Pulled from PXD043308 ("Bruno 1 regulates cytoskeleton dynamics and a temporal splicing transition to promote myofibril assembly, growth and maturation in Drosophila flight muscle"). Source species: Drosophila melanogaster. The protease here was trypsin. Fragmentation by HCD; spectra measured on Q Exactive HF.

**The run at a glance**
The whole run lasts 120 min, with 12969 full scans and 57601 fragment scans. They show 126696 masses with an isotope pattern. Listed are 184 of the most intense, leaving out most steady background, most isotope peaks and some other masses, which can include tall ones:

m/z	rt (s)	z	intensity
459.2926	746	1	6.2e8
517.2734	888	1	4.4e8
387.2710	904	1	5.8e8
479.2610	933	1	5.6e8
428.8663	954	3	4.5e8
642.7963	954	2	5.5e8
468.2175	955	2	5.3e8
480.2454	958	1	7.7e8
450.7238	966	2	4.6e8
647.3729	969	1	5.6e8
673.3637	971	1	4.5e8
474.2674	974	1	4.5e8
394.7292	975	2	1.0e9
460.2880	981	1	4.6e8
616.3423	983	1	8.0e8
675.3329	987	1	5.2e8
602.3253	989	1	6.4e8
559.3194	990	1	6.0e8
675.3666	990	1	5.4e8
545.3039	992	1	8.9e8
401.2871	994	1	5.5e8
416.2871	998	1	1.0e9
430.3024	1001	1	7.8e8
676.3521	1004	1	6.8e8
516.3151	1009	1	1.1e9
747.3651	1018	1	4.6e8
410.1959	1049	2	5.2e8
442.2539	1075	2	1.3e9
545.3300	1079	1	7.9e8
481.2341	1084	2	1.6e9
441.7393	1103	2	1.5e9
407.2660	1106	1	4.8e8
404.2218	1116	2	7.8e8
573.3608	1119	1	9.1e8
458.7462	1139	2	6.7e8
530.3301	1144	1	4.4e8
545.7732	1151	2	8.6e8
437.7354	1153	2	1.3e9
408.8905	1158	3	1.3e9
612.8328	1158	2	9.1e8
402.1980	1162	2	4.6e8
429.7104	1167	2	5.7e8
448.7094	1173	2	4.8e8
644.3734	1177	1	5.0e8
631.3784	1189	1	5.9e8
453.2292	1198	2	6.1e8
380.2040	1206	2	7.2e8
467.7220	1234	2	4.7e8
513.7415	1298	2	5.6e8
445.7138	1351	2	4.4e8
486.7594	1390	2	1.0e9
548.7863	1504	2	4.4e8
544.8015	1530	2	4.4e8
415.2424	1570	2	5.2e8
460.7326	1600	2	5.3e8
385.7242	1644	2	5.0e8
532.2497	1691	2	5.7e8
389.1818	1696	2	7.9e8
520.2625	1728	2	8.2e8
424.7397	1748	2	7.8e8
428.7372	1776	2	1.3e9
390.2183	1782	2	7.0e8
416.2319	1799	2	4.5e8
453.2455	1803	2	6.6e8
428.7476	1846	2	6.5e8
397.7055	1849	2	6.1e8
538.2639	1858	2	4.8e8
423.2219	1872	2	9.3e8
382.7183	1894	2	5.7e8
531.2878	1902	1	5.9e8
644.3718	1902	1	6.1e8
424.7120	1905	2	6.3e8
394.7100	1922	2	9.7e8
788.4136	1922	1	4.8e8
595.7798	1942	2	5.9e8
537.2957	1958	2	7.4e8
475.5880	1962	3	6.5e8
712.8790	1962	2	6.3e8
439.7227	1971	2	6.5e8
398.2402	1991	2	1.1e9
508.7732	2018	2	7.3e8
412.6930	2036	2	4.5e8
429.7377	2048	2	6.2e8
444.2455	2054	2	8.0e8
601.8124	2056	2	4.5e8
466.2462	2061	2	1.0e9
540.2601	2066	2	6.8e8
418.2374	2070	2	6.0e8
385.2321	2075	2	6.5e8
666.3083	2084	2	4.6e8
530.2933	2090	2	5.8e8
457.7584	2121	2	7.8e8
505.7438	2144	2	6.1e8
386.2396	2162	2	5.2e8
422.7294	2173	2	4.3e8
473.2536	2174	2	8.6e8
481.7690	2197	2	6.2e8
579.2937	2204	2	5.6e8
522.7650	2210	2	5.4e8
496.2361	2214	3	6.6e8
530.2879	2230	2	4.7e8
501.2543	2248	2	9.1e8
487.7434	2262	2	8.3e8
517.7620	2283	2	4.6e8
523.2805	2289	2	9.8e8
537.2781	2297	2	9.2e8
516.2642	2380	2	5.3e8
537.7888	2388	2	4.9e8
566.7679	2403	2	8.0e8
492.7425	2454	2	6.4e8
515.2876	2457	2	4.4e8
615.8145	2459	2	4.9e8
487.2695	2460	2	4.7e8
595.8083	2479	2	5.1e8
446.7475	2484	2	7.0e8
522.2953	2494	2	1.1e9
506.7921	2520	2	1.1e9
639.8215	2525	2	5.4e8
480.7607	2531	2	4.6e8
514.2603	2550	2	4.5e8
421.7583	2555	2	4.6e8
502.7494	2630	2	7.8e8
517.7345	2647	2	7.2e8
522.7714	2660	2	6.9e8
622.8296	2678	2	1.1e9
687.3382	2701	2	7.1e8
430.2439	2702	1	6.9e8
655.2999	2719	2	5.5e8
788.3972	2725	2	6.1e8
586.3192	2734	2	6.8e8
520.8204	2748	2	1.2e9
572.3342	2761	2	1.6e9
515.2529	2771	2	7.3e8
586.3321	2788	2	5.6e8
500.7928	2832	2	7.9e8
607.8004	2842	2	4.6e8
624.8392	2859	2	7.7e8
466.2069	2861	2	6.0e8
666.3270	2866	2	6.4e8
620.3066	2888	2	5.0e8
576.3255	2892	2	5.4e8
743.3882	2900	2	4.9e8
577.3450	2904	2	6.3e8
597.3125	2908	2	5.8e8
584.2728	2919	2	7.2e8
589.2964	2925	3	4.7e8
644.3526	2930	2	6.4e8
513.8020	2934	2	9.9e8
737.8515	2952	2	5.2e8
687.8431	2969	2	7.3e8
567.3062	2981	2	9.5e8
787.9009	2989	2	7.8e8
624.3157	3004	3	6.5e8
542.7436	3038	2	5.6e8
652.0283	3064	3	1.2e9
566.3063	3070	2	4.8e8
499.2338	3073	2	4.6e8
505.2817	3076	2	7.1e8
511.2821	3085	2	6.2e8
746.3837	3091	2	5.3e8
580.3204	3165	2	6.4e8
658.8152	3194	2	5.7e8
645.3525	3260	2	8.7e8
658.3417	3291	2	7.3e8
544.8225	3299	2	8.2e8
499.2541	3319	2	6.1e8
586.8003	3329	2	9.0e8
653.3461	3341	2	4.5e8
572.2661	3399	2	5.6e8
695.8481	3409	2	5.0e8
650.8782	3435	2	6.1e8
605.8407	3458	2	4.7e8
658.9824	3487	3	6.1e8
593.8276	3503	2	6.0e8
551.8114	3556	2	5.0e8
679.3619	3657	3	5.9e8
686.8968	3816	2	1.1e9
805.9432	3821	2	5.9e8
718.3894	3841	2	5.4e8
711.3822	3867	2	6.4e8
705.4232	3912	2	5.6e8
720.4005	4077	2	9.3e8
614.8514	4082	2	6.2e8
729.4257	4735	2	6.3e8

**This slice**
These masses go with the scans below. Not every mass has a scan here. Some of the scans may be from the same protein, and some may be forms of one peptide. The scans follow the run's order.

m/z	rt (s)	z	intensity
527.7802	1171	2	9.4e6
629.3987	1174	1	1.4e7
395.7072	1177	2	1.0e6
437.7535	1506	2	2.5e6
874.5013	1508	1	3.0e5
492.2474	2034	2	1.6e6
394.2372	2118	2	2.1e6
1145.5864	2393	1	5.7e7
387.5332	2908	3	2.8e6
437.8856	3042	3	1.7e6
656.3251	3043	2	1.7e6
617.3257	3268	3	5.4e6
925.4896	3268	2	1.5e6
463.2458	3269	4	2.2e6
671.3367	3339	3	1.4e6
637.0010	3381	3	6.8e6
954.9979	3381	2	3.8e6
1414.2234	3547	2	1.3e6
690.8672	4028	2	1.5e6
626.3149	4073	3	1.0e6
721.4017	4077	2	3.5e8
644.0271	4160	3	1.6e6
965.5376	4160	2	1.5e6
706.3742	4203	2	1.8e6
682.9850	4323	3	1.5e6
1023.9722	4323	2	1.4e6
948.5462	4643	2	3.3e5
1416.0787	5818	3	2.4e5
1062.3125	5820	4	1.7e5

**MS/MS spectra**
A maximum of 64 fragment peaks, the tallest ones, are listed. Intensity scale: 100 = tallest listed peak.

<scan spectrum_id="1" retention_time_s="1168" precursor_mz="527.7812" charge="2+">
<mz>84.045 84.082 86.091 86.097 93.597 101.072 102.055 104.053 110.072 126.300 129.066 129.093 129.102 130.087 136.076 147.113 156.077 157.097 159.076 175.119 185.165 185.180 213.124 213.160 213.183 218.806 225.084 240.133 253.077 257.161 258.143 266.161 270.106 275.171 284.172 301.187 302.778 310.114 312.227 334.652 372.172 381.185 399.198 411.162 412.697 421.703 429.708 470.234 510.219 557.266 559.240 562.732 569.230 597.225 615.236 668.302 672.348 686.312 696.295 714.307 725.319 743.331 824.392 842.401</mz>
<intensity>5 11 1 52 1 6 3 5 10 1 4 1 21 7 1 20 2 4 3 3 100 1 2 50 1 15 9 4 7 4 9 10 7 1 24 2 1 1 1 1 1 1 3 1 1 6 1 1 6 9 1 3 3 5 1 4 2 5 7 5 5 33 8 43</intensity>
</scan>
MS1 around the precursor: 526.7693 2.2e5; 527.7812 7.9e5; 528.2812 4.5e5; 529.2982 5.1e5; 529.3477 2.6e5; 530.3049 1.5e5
Fragment annotation: 147.113 y1 +K | 284.172 y2 +H | 399.198 y3 +D | 470.234 y4 +A | 557.266 y5 +S | 686.312 y6 +E | 743.331 y7 +G | 372.172 y7++ | 842.401 y8 +V | 421.703 y8++ | 213.160 b2 +VI | 312.227 b3 +V | 129.102 y1-H2O | 130.087 y1-NH3 | 266.161 y2-H2O | 381.185 y3-H2O | 668.302 y6-H2O | 334.652 y6-H2O++ | 725.319 y7-H2O | 824.392 y8-H2O | 412.697 y8-H2O++ | 185.165 a2 | 157.097 internal-VG | 159.076 internal-SA | 411.162 internal-SADH | 84.045 imm E-H2O | 84.082 imm K-NH3 | 86.097 imm L/I | 102.055 imm E | 110.072 imm H
Peptide candidates:
  VIVGESADHK: firm, 99%
From: Endonuclease (EndoG, Q7JXB9)

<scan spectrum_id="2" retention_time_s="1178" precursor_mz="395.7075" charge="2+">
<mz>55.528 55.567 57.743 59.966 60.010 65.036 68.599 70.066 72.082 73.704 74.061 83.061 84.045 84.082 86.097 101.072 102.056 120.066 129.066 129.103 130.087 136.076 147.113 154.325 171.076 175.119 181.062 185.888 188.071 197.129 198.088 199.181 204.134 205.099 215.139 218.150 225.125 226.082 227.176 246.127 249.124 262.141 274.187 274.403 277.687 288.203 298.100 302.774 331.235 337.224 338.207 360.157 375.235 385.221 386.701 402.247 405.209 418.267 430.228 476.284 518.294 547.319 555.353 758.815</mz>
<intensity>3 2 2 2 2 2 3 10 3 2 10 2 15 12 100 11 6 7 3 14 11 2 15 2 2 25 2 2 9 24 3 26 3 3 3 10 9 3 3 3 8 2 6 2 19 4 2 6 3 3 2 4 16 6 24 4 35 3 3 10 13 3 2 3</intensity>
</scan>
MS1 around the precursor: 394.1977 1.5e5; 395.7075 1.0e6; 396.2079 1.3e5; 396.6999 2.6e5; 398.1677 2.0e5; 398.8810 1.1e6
Fragment annotation: 175.119 y1 +R | 288.203 y2 +L | 375.235 y3 +S | 476.284 y4 +T | 547.319 y5 +A | 226.082 b2-H2O | 298.100 b3-NH3 | 101.072 a1 | 386.701 precursor-H2O++ | 74.061 imm T | 84.045 imm Q-NH3 | 86.097 imm L/I
Peptide candidates:
  QDATSLR: good, 85%
From: MIP04818p (CG14786-RA, C3KGM3)

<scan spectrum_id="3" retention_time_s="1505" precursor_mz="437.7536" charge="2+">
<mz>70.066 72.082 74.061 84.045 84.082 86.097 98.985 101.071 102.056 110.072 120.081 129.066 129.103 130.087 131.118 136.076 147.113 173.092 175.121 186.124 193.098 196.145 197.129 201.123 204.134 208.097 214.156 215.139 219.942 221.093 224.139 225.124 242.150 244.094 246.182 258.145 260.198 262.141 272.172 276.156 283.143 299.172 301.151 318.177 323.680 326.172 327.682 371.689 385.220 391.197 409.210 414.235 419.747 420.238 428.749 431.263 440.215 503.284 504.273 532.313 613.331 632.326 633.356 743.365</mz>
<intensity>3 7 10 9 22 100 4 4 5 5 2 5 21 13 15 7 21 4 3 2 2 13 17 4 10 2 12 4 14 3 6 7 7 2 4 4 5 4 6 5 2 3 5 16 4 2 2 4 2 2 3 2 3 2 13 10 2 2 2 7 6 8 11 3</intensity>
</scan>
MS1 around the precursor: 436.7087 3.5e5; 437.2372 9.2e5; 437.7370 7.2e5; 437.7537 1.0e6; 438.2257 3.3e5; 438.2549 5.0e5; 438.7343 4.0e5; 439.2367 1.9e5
Fragment annotation: 147.113 y1 +K | 204.134 y2 +G | 318.177 y3 +N | 431.263 y4 +I | 532.313 y5 +T | 633.356 y6 +T | 242.150 b2 +QL | 129.103 y1-H2O | 130.087 y1-NH3 | 186.124 y2-H2O | 301.151 y3-NH3 | 414.235 y4-NH3 | 258.145 y5-NH3++ | 224.139 b2-H2O | 225.124 b2-NH3 | 326.172 b3-NH3 | 101.071 a1 | 214.156 a2 | 428.749 precursor-H2O++ | 197.129 internal-LT-H2O | 215.139 internal-LT | 74.061 imm T | 84.045 imm Q-NH3 | 84.082 imm K-NH3 | 86.097 imm L/I
Peptide candidates:
  QLTTINGK: firm, 99%
From: Endonuclease (EndoG, Q7JXB9)

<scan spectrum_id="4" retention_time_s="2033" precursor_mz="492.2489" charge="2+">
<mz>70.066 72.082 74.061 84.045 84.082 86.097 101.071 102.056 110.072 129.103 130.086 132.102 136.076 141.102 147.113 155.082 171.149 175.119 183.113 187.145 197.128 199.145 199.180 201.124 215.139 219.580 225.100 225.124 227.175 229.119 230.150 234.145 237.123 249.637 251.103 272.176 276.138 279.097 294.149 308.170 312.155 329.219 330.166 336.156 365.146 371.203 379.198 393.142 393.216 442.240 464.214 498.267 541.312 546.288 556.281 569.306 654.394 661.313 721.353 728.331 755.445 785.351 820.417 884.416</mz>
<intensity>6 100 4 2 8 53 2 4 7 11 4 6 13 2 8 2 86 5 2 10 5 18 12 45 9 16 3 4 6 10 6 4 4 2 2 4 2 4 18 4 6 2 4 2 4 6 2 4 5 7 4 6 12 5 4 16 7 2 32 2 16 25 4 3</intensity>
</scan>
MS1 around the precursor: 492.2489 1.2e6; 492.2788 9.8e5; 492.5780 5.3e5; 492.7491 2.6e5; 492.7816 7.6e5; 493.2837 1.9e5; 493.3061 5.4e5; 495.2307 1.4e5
Fragment annotation: 147.113 y1 +K | 294.149 y2 +M[Oxidation] | 393.216 y3 +V | 556.281 y4 +Y | 336.156 y5++ +D | 728.331 y6 +G | 785.351 y7 +G | 884.416 y8 +V | 199.145 b2 +VV | 129.103 y1-H2O | 130.086 y1-NH3 | 230.150 y2-CH4SO | 276.138 y2-H2O | 329.219 y3-CH4SO | 721.353 y7-CH4SO | 820.417 y8-CH4SO | 171.149 a2 | 251.103 internal-DY-CO | 279.097 internal-DY | 393.142 internal-GGDY | 72.082 imm V | 84.082 imm K-NH3 | 136.076 imm Y
Peptide candidates:
  VVGGDYVM[Oxidation]K: firm, 99%
From: MIP04818p (CG14786-RA, C3KGM3)
Further peaks fit a co-eluting peptide: DITLVAHSK (2+), giving 229.119 b2 | 234.145 y2 | 330.166 b3 | 371.203 y3 | 442.240 y4 | 541.312 y5 | 654.394 y6 | 755.445 y7

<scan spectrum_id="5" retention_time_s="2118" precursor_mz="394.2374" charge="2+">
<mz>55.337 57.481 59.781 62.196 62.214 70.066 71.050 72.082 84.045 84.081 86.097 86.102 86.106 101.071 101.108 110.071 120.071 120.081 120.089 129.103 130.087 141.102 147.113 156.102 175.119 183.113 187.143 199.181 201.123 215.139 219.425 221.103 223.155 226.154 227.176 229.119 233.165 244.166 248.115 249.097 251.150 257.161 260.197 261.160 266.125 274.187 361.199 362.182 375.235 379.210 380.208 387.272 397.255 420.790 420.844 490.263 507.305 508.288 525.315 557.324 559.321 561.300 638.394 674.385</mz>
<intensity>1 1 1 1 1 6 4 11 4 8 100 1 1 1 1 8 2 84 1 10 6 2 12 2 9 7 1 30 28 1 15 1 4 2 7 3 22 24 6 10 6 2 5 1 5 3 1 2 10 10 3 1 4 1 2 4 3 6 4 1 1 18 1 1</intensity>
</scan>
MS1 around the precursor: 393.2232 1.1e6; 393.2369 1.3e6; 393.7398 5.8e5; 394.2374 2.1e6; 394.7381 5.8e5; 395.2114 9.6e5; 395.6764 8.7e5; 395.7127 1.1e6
Fragment annotation: 175.119 y1 +R | 274.187 y2 +V | 375.235 y3 +T | 490.263 y4 +D | 561.300 y5 +A | 674.385 y6 +L | 227.176 b2 +LL | 257.161 y2-NH3 | 199.181 a2 | 72.082 imm V | 86.097 imm L/I
Peptide candidates:
  LLADTVR: firm, 99%
From: Probable hydroxyacid-oxoacid transhydrogenase, mitochondrial (T3dh, Q9W265)

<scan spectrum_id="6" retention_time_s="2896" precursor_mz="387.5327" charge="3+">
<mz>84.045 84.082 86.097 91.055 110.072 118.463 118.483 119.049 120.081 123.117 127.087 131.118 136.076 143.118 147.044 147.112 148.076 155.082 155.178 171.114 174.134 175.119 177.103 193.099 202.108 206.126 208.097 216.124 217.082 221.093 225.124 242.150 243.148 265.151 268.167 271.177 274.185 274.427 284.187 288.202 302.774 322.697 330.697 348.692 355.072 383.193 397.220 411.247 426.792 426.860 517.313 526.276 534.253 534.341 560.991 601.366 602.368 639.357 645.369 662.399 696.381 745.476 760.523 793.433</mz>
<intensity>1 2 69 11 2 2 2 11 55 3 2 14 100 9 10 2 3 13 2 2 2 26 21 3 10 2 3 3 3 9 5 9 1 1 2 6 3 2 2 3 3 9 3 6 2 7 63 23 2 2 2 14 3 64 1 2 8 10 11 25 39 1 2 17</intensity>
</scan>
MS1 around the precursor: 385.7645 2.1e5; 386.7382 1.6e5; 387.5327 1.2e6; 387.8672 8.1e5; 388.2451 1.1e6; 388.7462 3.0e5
Fragment annotation: 175.119 y1 +R | 274.185 y2 +V | 411.247 y3 +H | 206.126 y3++ | 526.276 y4 +D | 639.357 y5 +L | 696.381 y6 +G | 348.692 y6++ | 793.433 y7 +P | 397.220 y7++ | 265.151 y7+++ | 221.093 b2 +YG | 193.099 a2 | 127.087 internal-PG-CO | 143.118 internal-GL-CO | 155.082 internal-PG | 171.114 internal-GL | 268.167 internal-PGL | 383.193 internal-PGLD | 86.097 imm L/I | 110.072 imm H | 120.081 imm F | 136.076 imm Y
Peptide candidates:
  YGFPGLDHVR: firm, 99%
From: Endonuclease (EndoG, Q7JXB9)

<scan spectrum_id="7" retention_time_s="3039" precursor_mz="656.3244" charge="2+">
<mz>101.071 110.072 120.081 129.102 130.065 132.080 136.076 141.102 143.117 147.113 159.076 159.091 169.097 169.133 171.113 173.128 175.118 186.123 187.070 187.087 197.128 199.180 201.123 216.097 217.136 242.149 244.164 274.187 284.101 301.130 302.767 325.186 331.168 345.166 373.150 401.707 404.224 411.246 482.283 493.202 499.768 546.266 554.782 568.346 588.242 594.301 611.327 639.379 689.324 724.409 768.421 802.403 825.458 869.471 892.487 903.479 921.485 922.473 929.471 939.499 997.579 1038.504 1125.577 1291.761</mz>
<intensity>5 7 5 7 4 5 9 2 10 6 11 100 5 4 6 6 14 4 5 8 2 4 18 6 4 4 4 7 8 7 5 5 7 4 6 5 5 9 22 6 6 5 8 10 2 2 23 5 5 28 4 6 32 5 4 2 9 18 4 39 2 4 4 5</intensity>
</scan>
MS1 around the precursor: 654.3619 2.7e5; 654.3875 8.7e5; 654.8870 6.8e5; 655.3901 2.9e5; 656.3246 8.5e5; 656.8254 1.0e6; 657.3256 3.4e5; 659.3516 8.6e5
Fragment annotation: 175.118 y1 +R | 274.187 y2 +V | 411.246 y3 +H | 482.283 y4 +A | 611.327 y5 +E | 724.409 y6 +L | 825.458 y7 +T | 939.499 y8 +N | 1125.577 y9 +W | 187.070 b2 +DA | 373.150 b3 +W | 588.242 b5 +NT | 594.301 y5-NH3 | 404.224 y7-H2O++ | 921.485 y8-H2O | 922.473 y8-NH3 | 554.782 y9-NH3++ | 159.076 a2 | 216.097 internal-NT | 301.130 internal-WN | 110.072 imm H | 159.091 imm W
Peptide candidates:
  DAWNTLEAHVR: firm, 99%
From: Endonuclease (EndoG, Q7JXB9)

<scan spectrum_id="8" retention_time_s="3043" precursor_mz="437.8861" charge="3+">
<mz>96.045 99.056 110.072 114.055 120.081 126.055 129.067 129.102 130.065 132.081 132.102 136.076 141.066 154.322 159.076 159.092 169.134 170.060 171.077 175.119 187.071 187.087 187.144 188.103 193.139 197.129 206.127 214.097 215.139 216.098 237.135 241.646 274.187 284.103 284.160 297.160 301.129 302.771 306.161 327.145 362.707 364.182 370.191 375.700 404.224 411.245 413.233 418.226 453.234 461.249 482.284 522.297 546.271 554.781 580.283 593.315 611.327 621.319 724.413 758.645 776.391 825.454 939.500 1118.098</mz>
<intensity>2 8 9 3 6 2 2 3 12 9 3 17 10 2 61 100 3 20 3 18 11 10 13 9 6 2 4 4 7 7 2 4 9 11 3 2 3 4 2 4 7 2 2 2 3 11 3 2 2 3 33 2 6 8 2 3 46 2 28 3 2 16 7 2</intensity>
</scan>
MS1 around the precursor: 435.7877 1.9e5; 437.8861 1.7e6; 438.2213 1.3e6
Same neutral mass as scan 7, at another charge and at about the same time. Shared peaks include that scan's y1, y2, y3, y4, y5, y6, y7 and y8.
Fragment annotation: 175.119 y1 +R | 274.187 y2 +V | 411.245 y3 +H | 206.127 y3++ | 482.284 y4 +A | 241.646 y4++ | 611.327 y5 +E | 724.413 y6 +L | 362.707 y6++ | 825.454 y7 +T | 413.233 y7++ | 939.500 y8 +N | 187.071 b2 +DA | 593.315 y5-H2O | 297.160 y5-H2O++ | 404.224 y7-H2O++ | 461.249 y8-H2O++ | 554.781 y9-NH3++ | 159.076 a2 | 187.144 internal-TL-CO | 188.103 internal-NT-CO | 197.129 internal-TL-H2O | 215.139 internal-TL | 216.098 internal-NT | 237.135 internal-HV | 301.129 internal-WN | 110.072 imm H | 159.092 imm W
Peptide candidates:
  DAWNTLEAHVR: firm, 99%
From: Endonuclease (EndoG, Q7JXB9)

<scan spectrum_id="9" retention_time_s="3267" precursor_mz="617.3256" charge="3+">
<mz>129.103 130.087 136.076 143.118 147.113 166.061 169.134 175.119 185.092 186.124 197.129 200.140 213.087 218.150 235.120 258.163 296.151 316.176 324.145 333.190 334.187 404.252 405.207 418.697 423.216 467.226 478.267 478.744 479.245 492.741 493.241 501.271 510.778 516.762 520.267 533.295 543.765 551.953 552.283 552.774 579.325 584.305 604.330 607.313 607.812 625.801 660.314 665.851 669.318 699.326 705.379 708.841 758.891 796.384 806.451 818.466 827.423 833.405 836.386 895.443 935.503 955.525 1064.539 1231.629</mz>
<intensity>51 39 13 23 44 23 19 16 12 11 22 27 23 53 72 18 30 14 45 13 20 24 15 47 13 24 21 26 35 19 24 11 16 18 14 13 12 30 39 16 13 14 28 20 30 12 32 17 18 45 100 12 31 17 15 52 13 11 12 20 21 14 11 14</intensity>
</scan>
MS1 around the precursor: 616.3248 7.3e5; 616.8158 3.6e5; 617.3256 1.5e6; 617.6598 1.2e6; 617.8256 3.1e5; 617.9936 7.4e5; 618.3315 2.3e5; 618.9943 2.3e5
Fragment annotation: 147.113 y1 +K | 218.150 y2 +A | 404.252 y4 +SV | 533.295 y5 +E | 604.330 y6 +A | 705.379 y7 +T | 818.466 y8 +L | 955.525 y9 +H | 478.267 y9++ | 1231.629 y11 +FE | 665.851 y12++ +V | 758.891 y13++ +W | 827.423 y14++ +H | 551.953 y14+++ | 584.305 y15+++ +P | 197.129 b2 +VP | 334.187 b3 +H | 520.267 b4 +W | 895.443 b7 +VFE | 516.762 b8++ +H | 129.103 y1-H2O | 130.087 y1-NH3 | 200.140 y2-H2O | 607.313 y11-H2O++ | 607.812 y11-NH3++ | 316.176 b3-H2O | 169.134 a2 | 235.120 internal-PH | 296.151 internal-HW-CO | 324.145 internal-HW | 423.216 internal-HWV | 796.384 internal-PHWVFE | 552.283 y14+++ isotope
Peptide candidates:
  VPHWVFEHLTAESVAK: firm, 99%
From: Endonuclease (EndoG, Q7JXB9)

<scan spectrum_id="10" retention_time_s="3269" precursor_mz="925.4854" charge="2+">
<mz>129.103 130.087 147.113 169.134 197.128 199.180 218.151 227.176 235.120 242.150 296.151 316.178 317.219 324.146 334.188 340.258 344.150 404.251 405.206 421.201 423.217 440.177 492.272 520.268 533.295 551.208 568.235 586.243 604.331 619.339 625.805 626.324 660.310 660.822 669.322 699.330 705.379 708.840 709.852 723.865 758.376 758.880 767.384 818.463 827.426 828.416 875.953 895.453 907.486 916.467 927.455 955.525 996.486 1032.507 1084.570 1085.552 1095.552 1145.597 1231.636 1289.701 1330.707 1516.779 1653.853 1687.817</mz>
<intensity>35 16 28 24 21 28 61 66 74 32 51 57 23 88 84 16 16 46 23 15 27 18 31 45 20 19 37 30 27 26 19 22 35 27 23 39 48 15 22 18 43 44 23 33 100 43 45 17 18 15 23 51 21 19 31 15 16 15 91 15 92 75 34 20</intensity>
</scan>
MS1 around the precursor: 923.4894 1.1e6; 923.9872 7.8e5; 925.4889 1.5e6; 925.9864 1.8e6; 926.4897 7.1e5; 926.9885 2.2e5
Same neutral mass as scan 9, at another charge and at about the same time. Recurring here: that scan's y4, y5, y6, y7, y8, y9, y11 and y14++.
Fragment annotation: 147.113 y1 +K | 218.151 y2 +A | 317.219 y3 +V | 404.251 y4 +S | 533.295 y5 +E | 604.331 y6 +A | 705.379 y7 +T | 818.463 y8 +L | 955.525 y9 +H | 1084.570 y10 +E | 1231.636 y11 +F | 1330.707 y12 +V | 1516.779 y13 +W | 1653.853 y14 +H | 827.426 y14++ | 875.953 y15++ +P | 197.128 b2 +VP | 334.188 b3 +H | 520.268 b4 +W | 619.339 b5 +V | 895.453 b7 +FE | 1032.507 b8 +H | 1145.597 b9 +L | 723.865 b12++ +TAE | 767.384 b13++ +S | 129.103 y1-H2O | 130.087 y1-NH3 | 316.178 b3-H2O | 758.376 b13-H2O++ | 169.134 a2 | 492.272 a4 | 235.120 internal-PH | 296.151 internal-HW-CO | 324.146 internal-HW | 421.201 internal-PHW | 423.217 internal-HWV | 758.880 b13-H2O++ isotope
Peptide candidates:
  VPHWVFEHLTAESVAK: firm, 99%
From: Endonuclease (EndoG, Q7JXB9)

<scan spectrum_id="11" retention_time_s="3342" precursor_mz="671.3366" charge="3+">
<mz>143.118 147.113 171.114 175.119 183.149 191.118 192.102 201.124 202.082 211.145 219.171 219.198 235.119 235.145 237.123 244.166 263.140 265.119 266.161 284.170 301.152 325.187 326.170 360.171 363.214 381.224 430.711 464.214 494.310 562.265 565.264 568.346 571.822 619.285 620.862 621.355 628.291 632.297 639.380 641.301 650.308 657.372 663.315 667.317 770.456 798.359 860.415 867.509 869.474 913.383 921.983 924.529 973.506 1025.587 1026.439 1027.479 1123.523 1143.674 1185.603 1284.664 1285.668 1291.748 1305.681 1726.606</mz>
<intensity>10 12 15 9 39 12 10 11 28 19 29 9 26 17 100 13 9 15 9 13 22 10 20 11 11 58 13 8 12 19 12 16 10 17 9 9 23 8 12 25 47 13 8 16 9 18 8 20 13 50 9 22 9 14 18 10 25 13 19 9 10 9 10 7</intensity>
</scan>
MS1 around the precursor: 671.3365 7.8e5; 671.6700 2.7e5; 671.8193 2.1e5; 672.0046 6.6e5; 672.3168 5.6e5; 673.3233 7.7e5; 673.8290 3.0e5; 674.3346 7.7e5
Fragment annotation: 147.113 y1 +K | 284.170 y2 +H | 381.224 y3 +P | 191.118 y3++ | 494.310 y4 +L | 657.372 y5 +Y | 770.456 y6 +L | 867.509 y7 +P | 924.529 y8 +G | 1025.587 y9 +T | 1185.603 y10 +C[Carbamidomethyl] | 1284.664 y11 +V | 265.119 b2 +TY | 565.264 b5 +SNV | 266.161 y2-H2O | 363.214 y3-H2O | 237.123 a2 | 301.152 internal-SNV | 464.214 internal-YSNV | 1285.668 y11 isotope
Peptide candidates:
  TYSNVYVC[Carbamidomethyl]TGPLYLPHK: firm, 99%
From: Endonuclease (EndoG, Q7JXB9)

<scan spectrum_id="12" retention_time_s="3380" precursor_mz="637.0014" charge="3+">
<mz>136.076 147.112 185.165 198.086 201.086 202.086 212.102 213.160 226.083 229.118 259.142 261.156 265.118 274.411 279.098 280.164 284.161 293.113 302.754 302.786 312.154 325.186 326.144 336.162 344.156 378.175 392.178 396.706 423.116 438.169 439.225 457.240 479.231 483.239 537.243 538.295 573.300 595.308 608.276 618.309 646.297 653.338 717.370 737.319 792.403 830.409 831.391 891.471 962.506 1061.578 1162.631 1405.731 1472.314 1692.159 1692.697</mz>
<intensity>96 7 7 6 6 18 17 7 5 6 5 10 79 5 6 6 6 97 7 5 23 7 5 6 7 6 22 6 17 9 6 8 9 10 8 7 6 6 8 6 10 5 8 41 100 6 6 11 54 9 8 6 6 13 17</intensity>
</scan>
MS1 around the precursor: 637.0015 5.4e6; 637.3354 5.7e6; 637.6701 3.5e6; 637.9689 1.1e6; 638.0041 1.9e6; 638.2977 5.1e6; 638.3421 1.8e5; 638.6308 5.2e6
Fragment annotation: 147.112 y1 +K | 457.240 y3 +FY | 792.403 y6 +PTH | 396.706 y6++ | 891.471 y7 +V | 962.506 y8 +A | 1061.578 y9 +V | 1162.631 y10 +T | 293.113 b2 +YE | 392.178 b3 +V | 573.300 y10-NH3++ | 830.409 b8-H2O | 831.391 b8-NH3 | 265.118 a2 | 185.165 internal-VI-CO | 213.160 internal-VI | 229.118 internal-EV | 344.156 internal-GANT | 646.297 internal-PTHFY | 136.076 imm Y
Peptide candidates:
  YEVIGANTVAVPTHFYK: firm, 99%
From: Endonuclease (EndoG, Q7JXB9)
Further peaks fit a co-eluting peptide: HNDAVAEMAEQVDQLNK (3+), giving 261.156 y2 | 438.169 b4 | 537.243 b5 | 608.276 b6 | 737.319 b7

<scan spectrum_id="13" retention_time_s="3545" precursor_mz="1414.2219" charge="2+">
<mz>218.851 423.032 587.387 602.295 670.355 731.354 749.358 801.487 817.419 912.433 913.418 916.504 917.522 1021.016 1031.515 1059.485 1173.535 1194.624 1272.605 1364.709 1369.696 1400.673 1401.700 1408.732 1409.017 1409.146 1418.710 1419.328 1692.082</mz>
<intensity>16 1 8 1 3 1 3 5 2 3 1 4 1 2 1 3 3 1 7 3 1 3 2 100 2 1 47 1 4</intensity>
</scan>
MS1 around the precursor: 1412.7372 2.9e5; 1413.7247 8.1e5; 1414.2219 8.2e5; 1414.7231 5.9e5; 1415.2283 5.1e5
Fragment annotation: -
Peptide candidates: no peptide assigned

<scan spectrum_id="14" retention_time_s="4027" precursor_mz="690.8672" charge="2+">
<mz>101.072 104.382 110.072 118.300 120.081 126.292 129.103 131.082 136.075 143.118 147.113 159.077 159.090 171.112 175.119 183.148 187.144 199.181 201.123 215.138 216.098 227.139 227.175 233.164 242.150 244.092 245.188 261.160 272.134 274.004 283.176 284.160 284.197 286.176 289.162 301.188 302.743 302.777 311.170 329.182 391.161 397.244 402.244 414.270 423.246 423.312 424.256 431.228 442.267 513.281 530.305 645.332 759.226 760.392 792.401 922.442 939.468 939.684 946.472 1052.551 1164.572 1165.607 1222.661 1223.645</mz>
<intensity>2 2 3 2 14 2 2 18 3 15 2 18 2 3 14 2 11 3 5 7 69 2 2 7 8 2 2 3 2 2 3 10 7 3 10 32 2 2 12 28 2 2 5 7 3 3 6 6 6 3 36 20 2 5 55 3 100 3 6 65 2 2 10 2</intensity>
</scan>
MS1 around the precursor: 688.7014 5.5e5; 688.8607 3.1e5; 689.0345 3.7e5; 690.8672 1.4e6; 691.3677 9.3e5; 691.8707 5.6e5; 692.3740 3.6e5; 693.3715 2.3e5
Fragment annotation: 175.119 y1 +R | 289.162 y2 +N | 402.244 y3 +I | 530.305 y4 +Q | 645.332 y5 +D | 792.401 y6 +F | 939.468 y7 +F | 1052.551 y8 +L | 1222.661 y10 +GL | 159.077 b2 +SA | 216.098 b3 +G | 329.182 b4 +L | 442.267 b5 +L | 272.134 y2-NH3 | 513.281 y4-NH3 | 922.442 y7-NH3 | 311.170 b4-H2O | 424.256 b5-H2O | 131.082 a2 | 301.188 a4 | 414.270 a5 | 143.118 internal-GL-CO | 171.112 internal-GL | 199.181 internal-LL-CO | 227.175 internal-LL | 233.164 internal-LF-CO | 242.150 internal-QI | 244.092 internal-DQ | 261.160 internal-LF | 284.197 internal-GLL | 391.161 internal-FDQ | 101.072 imm Q | 120.081 imm F
Peptide candidates:
  SAGLLFFDQINR: firm, 99%
From: Endonuclease (EndoG, Q7JXB9)

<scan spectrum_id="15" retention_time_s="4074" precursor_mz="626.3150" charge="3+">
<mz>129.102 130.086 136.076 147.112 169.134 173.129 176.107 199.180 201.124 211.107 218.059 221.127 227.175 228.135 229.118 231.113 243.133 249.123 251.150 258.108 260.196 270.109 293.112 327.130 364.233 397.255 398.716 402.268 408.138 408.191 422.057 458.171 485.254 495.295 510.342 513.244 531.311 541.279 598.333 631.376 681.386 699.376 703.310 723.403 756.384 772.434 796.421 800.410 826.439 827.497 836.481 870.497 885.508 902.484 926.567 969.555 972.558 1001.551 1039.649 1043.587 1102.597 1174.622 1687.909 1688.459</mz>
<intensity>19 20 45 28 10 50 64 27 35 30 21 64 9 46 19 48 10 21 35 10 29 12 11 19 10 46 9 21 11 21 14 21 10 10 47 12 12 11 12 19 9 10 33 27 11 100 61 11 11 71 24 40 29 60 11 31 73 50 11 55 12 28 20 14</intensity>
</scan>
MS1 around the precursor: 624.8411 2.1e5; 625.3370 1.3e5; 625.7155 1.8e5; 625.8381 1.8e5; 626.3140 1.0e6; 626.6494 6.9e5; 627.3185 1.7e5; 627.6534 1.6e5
Fragment annotation: 147.112 y1 +K | 260.196 y2 +I | 397.255 y3 +H | 510.342 y4 +L | 772.434 y6 +FD | 885.508 y7 +I | 972.558 y8 +S | 1043.587 y9 +A | 1174.622 y10 +M | 228.135 b2 +VQ | 703.310 b7 | 129.102 y1-H2O | 130.086 y1-NH3 | 211.107 b2-NH3 | 364.233 internal-LHI | 513.244 internal-FDLH
Peptide candidates:
  VQESAGMMASIFDLHIK: firm, 99%
From: MIP04818p (CG14786-RA, C3KGM3)
Further peaks fit a co-eluting peptide: FTVEELEAALK (2+), giving 249.123 b2 | 402.268 y4 | 531.311 y5 | 902.484 y8 | 1001.551 y9 | 1102.597 y10

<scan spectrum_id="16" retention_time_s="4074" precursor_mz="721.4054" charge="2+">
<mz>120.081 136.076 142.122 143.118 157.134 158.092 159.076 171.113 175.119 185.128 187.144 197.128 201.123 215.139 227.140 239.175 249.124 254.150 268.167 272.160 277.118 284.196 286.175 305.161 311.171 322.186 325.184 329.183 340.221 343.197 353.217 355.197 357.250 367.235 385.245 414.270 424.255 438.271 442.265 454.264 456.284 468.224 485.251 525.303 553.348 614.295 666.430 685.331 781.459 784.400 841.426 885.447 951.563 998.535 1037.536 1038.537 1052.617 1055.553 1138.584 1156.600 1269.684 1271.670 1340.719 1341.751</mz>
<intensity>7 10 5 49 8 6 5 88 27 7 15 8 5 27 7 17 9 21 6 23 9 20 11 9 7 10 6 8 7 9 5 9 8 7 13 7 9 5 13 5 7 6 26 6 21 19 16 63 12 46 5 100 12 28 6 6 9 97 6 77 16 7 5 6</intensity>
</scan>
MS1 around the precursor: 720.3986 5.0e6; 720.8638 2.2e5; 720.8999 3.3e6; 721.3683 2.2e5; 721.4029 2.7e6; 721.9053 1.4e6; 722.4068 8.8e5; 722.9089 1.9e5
Fragment annotation: 175.119 y1 +R | 553.348 y5 | 666.430 y6 +L | 781.459 y7 +D | 951.563 y9 +GI | 1052.617 y10 +T | 277.118 b2 +EF | 158.092 y1-NH3 | 249.124 a2 | 120.081 imm F
Peptide candidates:
  EFLTGIDLPPAIR: good, 90%
From: MIP04818p (CG14786-RA, C3KGM3)

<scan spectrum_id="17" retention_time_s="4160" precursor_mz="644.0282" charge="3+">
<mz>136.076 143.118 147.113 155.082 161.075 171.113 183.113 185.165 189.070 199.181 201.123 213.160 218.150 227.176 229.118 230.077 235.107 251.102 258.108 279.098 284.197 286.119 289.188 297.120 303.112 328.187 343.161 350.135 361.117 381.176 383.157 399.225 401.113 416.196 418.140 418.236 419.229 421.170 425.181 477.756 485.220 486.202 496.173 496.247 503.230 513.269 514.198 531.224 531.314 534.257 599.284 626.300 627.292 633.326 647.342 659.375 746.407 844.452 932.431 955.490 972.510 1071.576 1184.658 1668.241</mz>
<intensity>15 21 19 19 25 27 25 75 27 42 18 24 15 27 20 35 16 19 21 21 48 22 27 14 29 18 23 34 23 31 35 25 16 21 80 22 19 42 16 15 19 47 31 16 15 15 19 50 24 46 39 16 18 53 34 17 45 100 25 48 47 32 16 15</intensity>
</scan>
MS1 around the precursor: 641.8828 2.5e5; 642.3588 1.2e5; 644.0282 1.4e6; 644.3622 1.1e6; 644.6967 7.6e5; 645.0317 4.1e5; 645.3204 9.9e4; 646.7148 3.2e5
Fragment annotation: 147.113 y1 +K | 218.150 y2 +A | 289.188 y3 +A | 531.314 y5 +LE | 659.375 y6 +Q | 844.452 y8 +GQ | 972.510 y9 +Q | 1071.576 y10 +V | 1184.658 y11 +L | 213.160 b2 +VI | 328.187 b3 +D | 633.326 b6 +YAA | 746.407 b7 +L | 201.123 y2-NH3 | 955.490 y9-NH3 | 477.756 y9-H2O++ | 185.165 a2 | 350.135 internal-DYA | 419.229 internal-YAAL | 421.170 internal-DYAA | 136.076 imm Y
Peptide candidates:
  VIDYAALLVQGQQLEAAK: firm, 99%
From: MIP04818p (CG14786-RA, C3KGM3)

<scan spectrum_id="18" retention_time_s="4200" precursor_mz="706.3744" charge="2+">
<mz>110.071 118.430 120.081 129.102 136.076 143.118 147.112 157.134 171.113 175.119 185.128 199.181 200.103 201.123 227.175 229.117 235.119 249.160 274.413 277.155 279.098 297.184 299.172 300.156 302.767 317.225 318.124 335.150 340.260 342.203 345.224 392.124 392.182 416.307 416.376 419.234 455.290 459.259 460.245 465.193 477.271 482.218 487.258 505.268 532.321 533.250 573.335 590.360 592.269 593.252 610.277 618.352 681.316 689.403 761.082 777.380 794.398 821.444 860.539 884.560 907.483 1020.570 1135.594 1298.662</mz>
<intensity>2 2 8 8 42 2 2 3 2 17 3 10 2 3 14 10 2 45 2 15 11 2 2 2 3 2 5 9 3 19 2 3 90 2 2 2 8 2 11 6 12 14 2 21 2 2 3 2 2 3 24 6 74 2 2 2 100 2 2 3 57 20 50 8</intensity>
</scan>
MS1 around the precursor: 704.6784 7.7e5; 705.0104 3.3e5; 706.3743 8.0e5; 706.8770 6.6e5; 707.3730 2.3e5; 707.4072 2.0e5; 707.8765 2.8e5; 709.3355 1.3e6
Fragment annotation: 175.119 y1 +R | 335.150 y2 +C[Carbamidomethyl] | 482.218 y3 +F | 610.277 y4 +Q | 681.316 y5 +A | 794.398 y6 +L | 907.483 y7 +L | 1020.570 y8 +L | 1135.594 y9 +D | 1298.662 y10 +Y | 277.155 b2 +IY | 392.182 b3 +D | 505.268 b4 +L | 618.352 b5 +L | 318.124 y2-NH3 | 465.193 y3-NH3 | 592.269 y4-H2O | 593.252 y4-NH3 | 777.380 y6-NH3 | 487.258 b4-H2O | 249.160 a2 | 477.271 a4 | 590.360 a5 | 157.134 internal-LA-CO | 185.128 internal-LA | 199.181 internal-LL-CO | 200.103 internal-AQ | 201.123 internal-DL-CO | 227.175 internal-LL | 229.117 internal-DL | 279.098 internal-YD | 340.260 internal-LLL | 342.203 internal-DLL | 455.290 internal-DLLL | 120.081 imm F | 136.076 imm Y
Peptide candidates:
  IYDLLLAQFC[Carbamidomethyl]R: firm, 99%
From: MIP04818p (CG14786-RA, C3KGM3)

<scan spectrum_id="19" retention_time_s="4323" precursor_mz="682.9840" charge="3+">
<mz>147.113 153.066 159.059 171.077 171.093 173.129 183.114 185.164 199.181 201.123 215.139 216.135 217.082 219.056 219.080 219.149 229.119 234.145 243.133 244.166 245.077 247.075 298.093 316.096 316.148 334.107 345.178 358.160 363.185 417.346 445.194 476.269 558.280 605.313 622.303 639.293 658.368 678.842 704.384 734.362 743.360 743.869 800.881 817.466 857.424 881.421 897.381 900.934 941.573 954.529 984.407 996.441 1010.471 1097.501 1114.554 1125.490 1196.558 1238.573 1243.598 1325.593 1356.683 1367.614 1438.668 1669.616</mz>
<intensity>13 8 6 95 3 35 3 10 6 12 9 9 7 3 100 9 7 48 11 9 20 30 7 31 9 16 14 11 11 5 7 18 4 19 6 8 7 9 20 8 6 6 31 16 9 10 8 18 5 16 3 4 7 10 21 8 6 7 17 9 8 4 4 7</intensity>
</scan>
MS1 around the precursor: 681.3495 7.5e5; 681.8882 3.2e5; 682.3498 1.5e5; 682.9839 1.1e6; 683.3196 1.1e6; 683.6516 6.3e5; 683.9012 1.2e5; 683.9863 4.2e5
Fragment annotation: 147.113 y1 +K | 234.145 y2 +S | 363.185 y3 +E | 476.269 y4 +L | 605.313 y5 +E | 704.384 y6 +V | 817.466 y7 +L | 954.529 y8 +H | 1114.554 y9 +C[Carbamidomethyl] | 1243.598 y10 +E | 622.303 y10++ | 1356.683 y11 +L | 678.842 y11++ | 743.360 y12++ +E | 800.881 y13++ +D | 857.424 y14++ +I | 900.934 y15++ +S | 247.075 b2 +DM | 334.107 b3 +S | 216.135 y2-H2O | 345.178 y3-H2O | 734.362 y12-H2O++ | 316.096 b3-H2O | 219.080 a2 | 173.129 internal-SI-CO | 183.114 internal-SI-H2O | 201.123 internal-SI | 215.139 internal-EL-CO | 217.082 internal-ES | 229.119 internal-ID | 243.133 internal-EL | 245.077 internal-DE | 316.148 internal-SID | 358.160 internal-IDE | 445.194 internal-SIDE | 743.869 y12++ isotope
Peptide candidates:
  DMSIDELEC[Carbamidomethyl]HLVELESK: firm, 99%
From: MIP04818p (CG14786-RA, C3KGM3)

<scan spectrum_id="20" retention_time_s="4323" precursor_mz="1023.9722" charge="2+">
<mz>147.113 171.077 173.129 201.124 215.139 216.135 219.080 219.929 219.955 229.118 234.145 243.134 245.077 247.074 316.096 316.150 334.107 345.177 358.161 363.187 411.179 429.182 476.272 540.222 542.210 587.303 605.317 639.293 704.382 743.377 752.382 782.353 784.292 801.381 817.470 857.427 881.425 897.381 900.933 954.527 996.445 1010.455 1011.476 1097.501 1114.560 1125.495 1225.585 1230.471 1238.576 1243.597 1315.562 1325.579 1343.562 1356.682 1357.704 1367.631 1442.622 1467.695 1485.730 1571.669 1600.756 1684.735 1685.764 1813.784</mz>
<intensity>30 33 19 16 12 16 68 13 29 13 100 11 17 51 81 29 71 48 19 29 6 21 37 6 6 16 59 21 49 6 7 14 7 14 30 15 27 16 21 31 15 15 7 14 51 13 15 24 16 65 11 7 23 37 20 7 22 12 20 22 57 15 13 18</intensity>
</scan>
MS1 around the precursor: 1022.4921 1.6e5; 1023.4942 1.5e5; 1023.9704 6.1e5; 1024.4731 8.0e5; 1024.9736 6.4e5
Same neutral mass as scan 19, at another charge and at about the same time. The peaks in common include scan 19's y7, y8, y9, y10, y11, y12++, y14++ and y15++.
Fragment annotation: 147.113 y1 +K | 234.145 y2 +S | 363.187 y3 +E | 476.272 y4 +L | 605.317 y5 +E | 704.382 y6 +V | 817.470 y7 +L | 954.527 y8 +H | 1114.560 y9 +C[Carbamidomethyl] | 1243.597 y10 +E | 1356.682 y11 +L | 1485.730 y12 +E | 743.377 y12++ | 1600.756 y13 +D | 857.427 y14++ +I | 900.933 y15++ +S | 247.074 b2 +DM | 334.107 b3 +S | 1230.471 b10 | 1343.562 b11 +L | 1442.622 b12 +V | 1571.669 b13 +E | 1684.735 b14 +L | 1813.784 b15 +E | 216.135 y2-H2O | 345.177 y3-H2O | 587.303 y5-H2O | 1225.585 y10-H2O | 316.096 b3-H2O | 429.182 b4-H2O | 219.080 a2 | 1315.562 a11 | 173.129 internal-SI-CO | 201.124 internal-SI | 215.139 internal-EL-CO | 229.118 internal-ID | 243.134 internal-EL | 245.077 internal-DE | 316.150 internal-SID | 358.161 internal-IDE | 411.179 internal-C[Carbamidomethyl]HL | 540.222 internal-LEC[Carbamidomethyl]H
Peptide candidates:
  DMSIDELEC[Carbamidomethyl]HLVELESK: firm, 99%
From: MIP04818p (CG14786-RA, C3KGM3)

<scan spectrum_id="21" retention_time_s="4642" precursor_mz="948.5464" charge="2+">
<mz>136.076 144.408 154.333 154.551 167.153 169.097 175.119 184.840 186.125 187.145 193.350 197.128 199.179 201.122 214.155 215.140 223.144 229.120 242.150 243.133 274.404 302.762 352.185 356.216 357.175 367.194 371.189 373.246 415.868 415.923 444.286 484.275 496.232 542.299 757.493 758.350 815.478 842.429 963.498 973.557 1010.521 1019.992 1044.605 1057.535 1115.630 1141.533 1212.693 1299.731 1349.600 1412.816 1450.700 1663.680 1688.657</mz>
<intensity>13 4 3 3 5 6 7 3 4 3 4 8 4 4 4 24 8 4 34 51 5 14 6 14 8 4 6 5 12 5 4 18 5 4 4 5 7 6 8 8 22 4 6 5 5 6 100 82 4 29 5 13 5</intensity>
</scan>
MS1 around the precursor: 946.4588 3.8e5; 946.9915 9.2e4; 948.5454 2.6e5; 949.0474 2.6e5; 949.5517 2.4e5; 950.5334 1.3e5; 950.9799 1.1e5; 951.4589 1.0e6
Fragment annotation: 175.119 y1 +R | 757.493 y7 | 973.557 y9 +SE | 1044.605 y10 +A | 1115.630 y11 +A | 1212.693 y12 +P | 1299.731 y13 +S | 1412.816 y14 +I | 243.133 b2 +LE | 356.216 b3 +L | 484.275 b4 +Q | 215.140 a2 | 169.097 internal-PA | 201.122 internal-IS | 214.155 internal-LQ-CO | 242.150 internal-LQ | 371.189 internal-ELQ
Peptide candidates:
  LELQISPAASEALLSVVR: firm, 99%
From: MIP04818p (CG14786-RA, C3KGM3)

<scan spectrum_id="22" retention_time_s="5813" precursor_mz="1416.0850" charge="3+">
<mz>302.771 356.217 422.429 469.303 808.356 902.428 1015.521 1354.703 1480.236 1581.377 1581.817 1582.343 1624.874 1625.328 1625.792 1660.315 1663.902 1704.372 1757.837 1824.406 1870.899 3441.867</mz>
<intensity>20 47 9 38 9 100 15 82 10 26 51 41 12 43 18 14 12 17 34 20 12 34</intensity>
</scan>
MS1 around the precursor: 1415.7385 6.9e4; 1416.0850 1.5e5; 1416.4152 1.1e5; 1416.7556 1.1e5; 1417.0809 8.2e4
Fragment annotation: 902.428 y8 | 1015.521 y9 +L | 1354.703 y12 +PEL | 1757.837 y16 | 1870.899 y17 +L | 356.217 b3 +LLE | 469.303 b4 +L | 1663.902 b31-NH3++
Peptide candidates:
  LLELLQESASPLGVGIEEVHFLLGSC[Carbamidomethyl]VPELLPAQSSQER isolated at M+1: tentative, 60%
From: MIP04818p (CG14786-RA, C3KGM3), if the peptide is right

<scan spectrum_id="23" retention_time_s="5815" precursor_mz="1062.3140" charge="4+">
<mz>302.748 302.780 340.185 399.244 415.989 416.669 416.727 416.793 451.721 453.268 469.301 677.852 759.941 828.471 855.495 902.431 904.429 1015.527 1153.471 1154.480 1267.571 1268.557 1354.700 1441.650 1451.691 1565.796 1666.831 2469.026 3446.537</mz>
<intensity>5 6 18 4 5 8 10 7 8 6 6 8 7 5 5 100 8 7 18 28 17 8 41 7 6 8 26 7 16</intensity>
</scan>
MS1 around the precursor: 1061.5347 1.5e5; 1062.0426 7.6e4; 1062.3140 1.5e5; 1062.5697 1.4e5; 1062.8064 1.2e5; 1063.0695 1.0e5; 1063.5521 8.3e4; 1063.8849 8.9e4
Fragment annotation: 902.431 y8 | 451.721 y8++ | 1015.527 y9 +L | 1354.700 y12 +PEL | 677.852 y12++ | 469.301 b4 | 340.185 internal-PEL
Peptide candidates:
  LLELLQESASPLGVGIEEVHFLLGSC[Carbamidomethyl]VPELLPAQSSQER isolated at M+1: tentative, 60%
From: MIP04818p (CG14786-RA, C3KGM3), if the peptide is right

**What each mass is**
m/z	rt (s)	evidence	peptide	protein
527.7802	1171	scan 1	VIVGESADHK	EndoG
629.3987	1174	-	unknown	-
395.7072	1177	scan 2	QDATSLR	MIP04818p (C3KGM3)
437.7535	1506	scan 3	QLTTINGK	EndoG
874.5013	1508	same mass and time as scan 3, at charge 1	QLTTINGK	EndoG
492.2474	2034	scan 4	VVGGDYVM[Oxidation]K	MIP04818p (C3KGM3)
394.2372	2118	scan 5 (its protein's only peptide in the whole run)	LLADTVR	T3dh (rests on one peptide)
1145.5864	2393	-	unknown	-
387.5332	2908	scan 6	YGFPGLDHVR	EndoG
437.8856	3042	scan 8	DAWNTLEAHVR	EndoG
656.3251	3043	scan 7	DAWNTLEAHVR	EndoG
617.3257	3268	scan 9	VPHWVFEHLTAESVAK	EndoG
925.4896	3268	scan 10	VPHWVFEHLTAESVAK	EndoG
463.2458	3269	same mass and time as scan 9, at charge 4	VPHWVFEHLTAESVAK	EndoG
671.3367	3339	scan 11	TYSNVYVC[Carbamidomethyl]TGPLYLPHK	EndoG
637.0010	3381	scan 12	YEVIGANTVAVPTHFYK	EndoG
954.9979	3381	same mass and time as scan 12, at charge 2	YEVIGANTVAVPTHFYK	EndoG
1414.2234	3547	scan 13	unknown	-
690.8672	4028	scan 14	SAGLLFFDQINR	EndoG
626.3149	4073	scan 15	VQESAGMMASIFDLHIK	MIP04818p (C3KGM3)
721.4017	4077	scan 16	EFLTGIDLPPAIR	MIP04818p (C3KGM3)
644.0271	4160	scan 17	VIDYAALLVQGQQLEAAK	MIP04818p (C3KGM3)
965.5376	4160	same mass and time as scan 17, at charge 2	VIDYAALLVQGQQLEAAK	MIP04818p (C3KGM3)
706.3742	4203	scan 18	IYDLLLAQFC[Carbamidomethyl]R	MIP04818p (C3KGM3)
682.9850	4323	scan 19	DMSIDELEC[Carbamidomethyl]HLVELESK	MIP04818p (C3KGM3)
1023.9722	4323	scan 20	DMSIDELEC[Carbamidomethyl]HLVELESK	MIP04818p (C3KGM3)
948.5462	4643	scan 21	LELQISPAASEALLSVVR	MIP04818p (C3KGM3)
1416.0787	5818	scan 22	LLELLQESASPLGVGIEEVHFLLGSC[Carbamidomethyl]VPELLPAQSSQER isolated at M+1 (uncertain)	MIP04818p (C3KGM3), if the peptide is right
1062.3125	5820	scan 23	LLELLQESASPLGVGIEEVHFLLGSC[Carbamidomethyl]VPELLPAQSSQER isolated at M+1 (uncertain)	MIP04818p (C3KGM3), if the peptide is right

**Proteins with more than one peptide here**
- Scans 1, 3, 6, 7, 8, 9, 10, 11, 12 and 14: 8 peptides of Endonuclease (EndoG, Q7JXB9). These scans cover residues 79-88, 103-118, 189-199, 204-220, 230-256, 288-299 and 301-308 of its 310 residues.
- Scans 2, 4, 15, 16, 17, 18, 19, 20 and 21: 8 peptides of MIP04818p (CG14786-RA, C3KGM3). These scans cover residues 350-362, 623-629, 638-655, 698-714, 750-766, 794-811, 823-831 and 1030-1040 of its 1092 residues. Scans 22 and 23 may belong here too.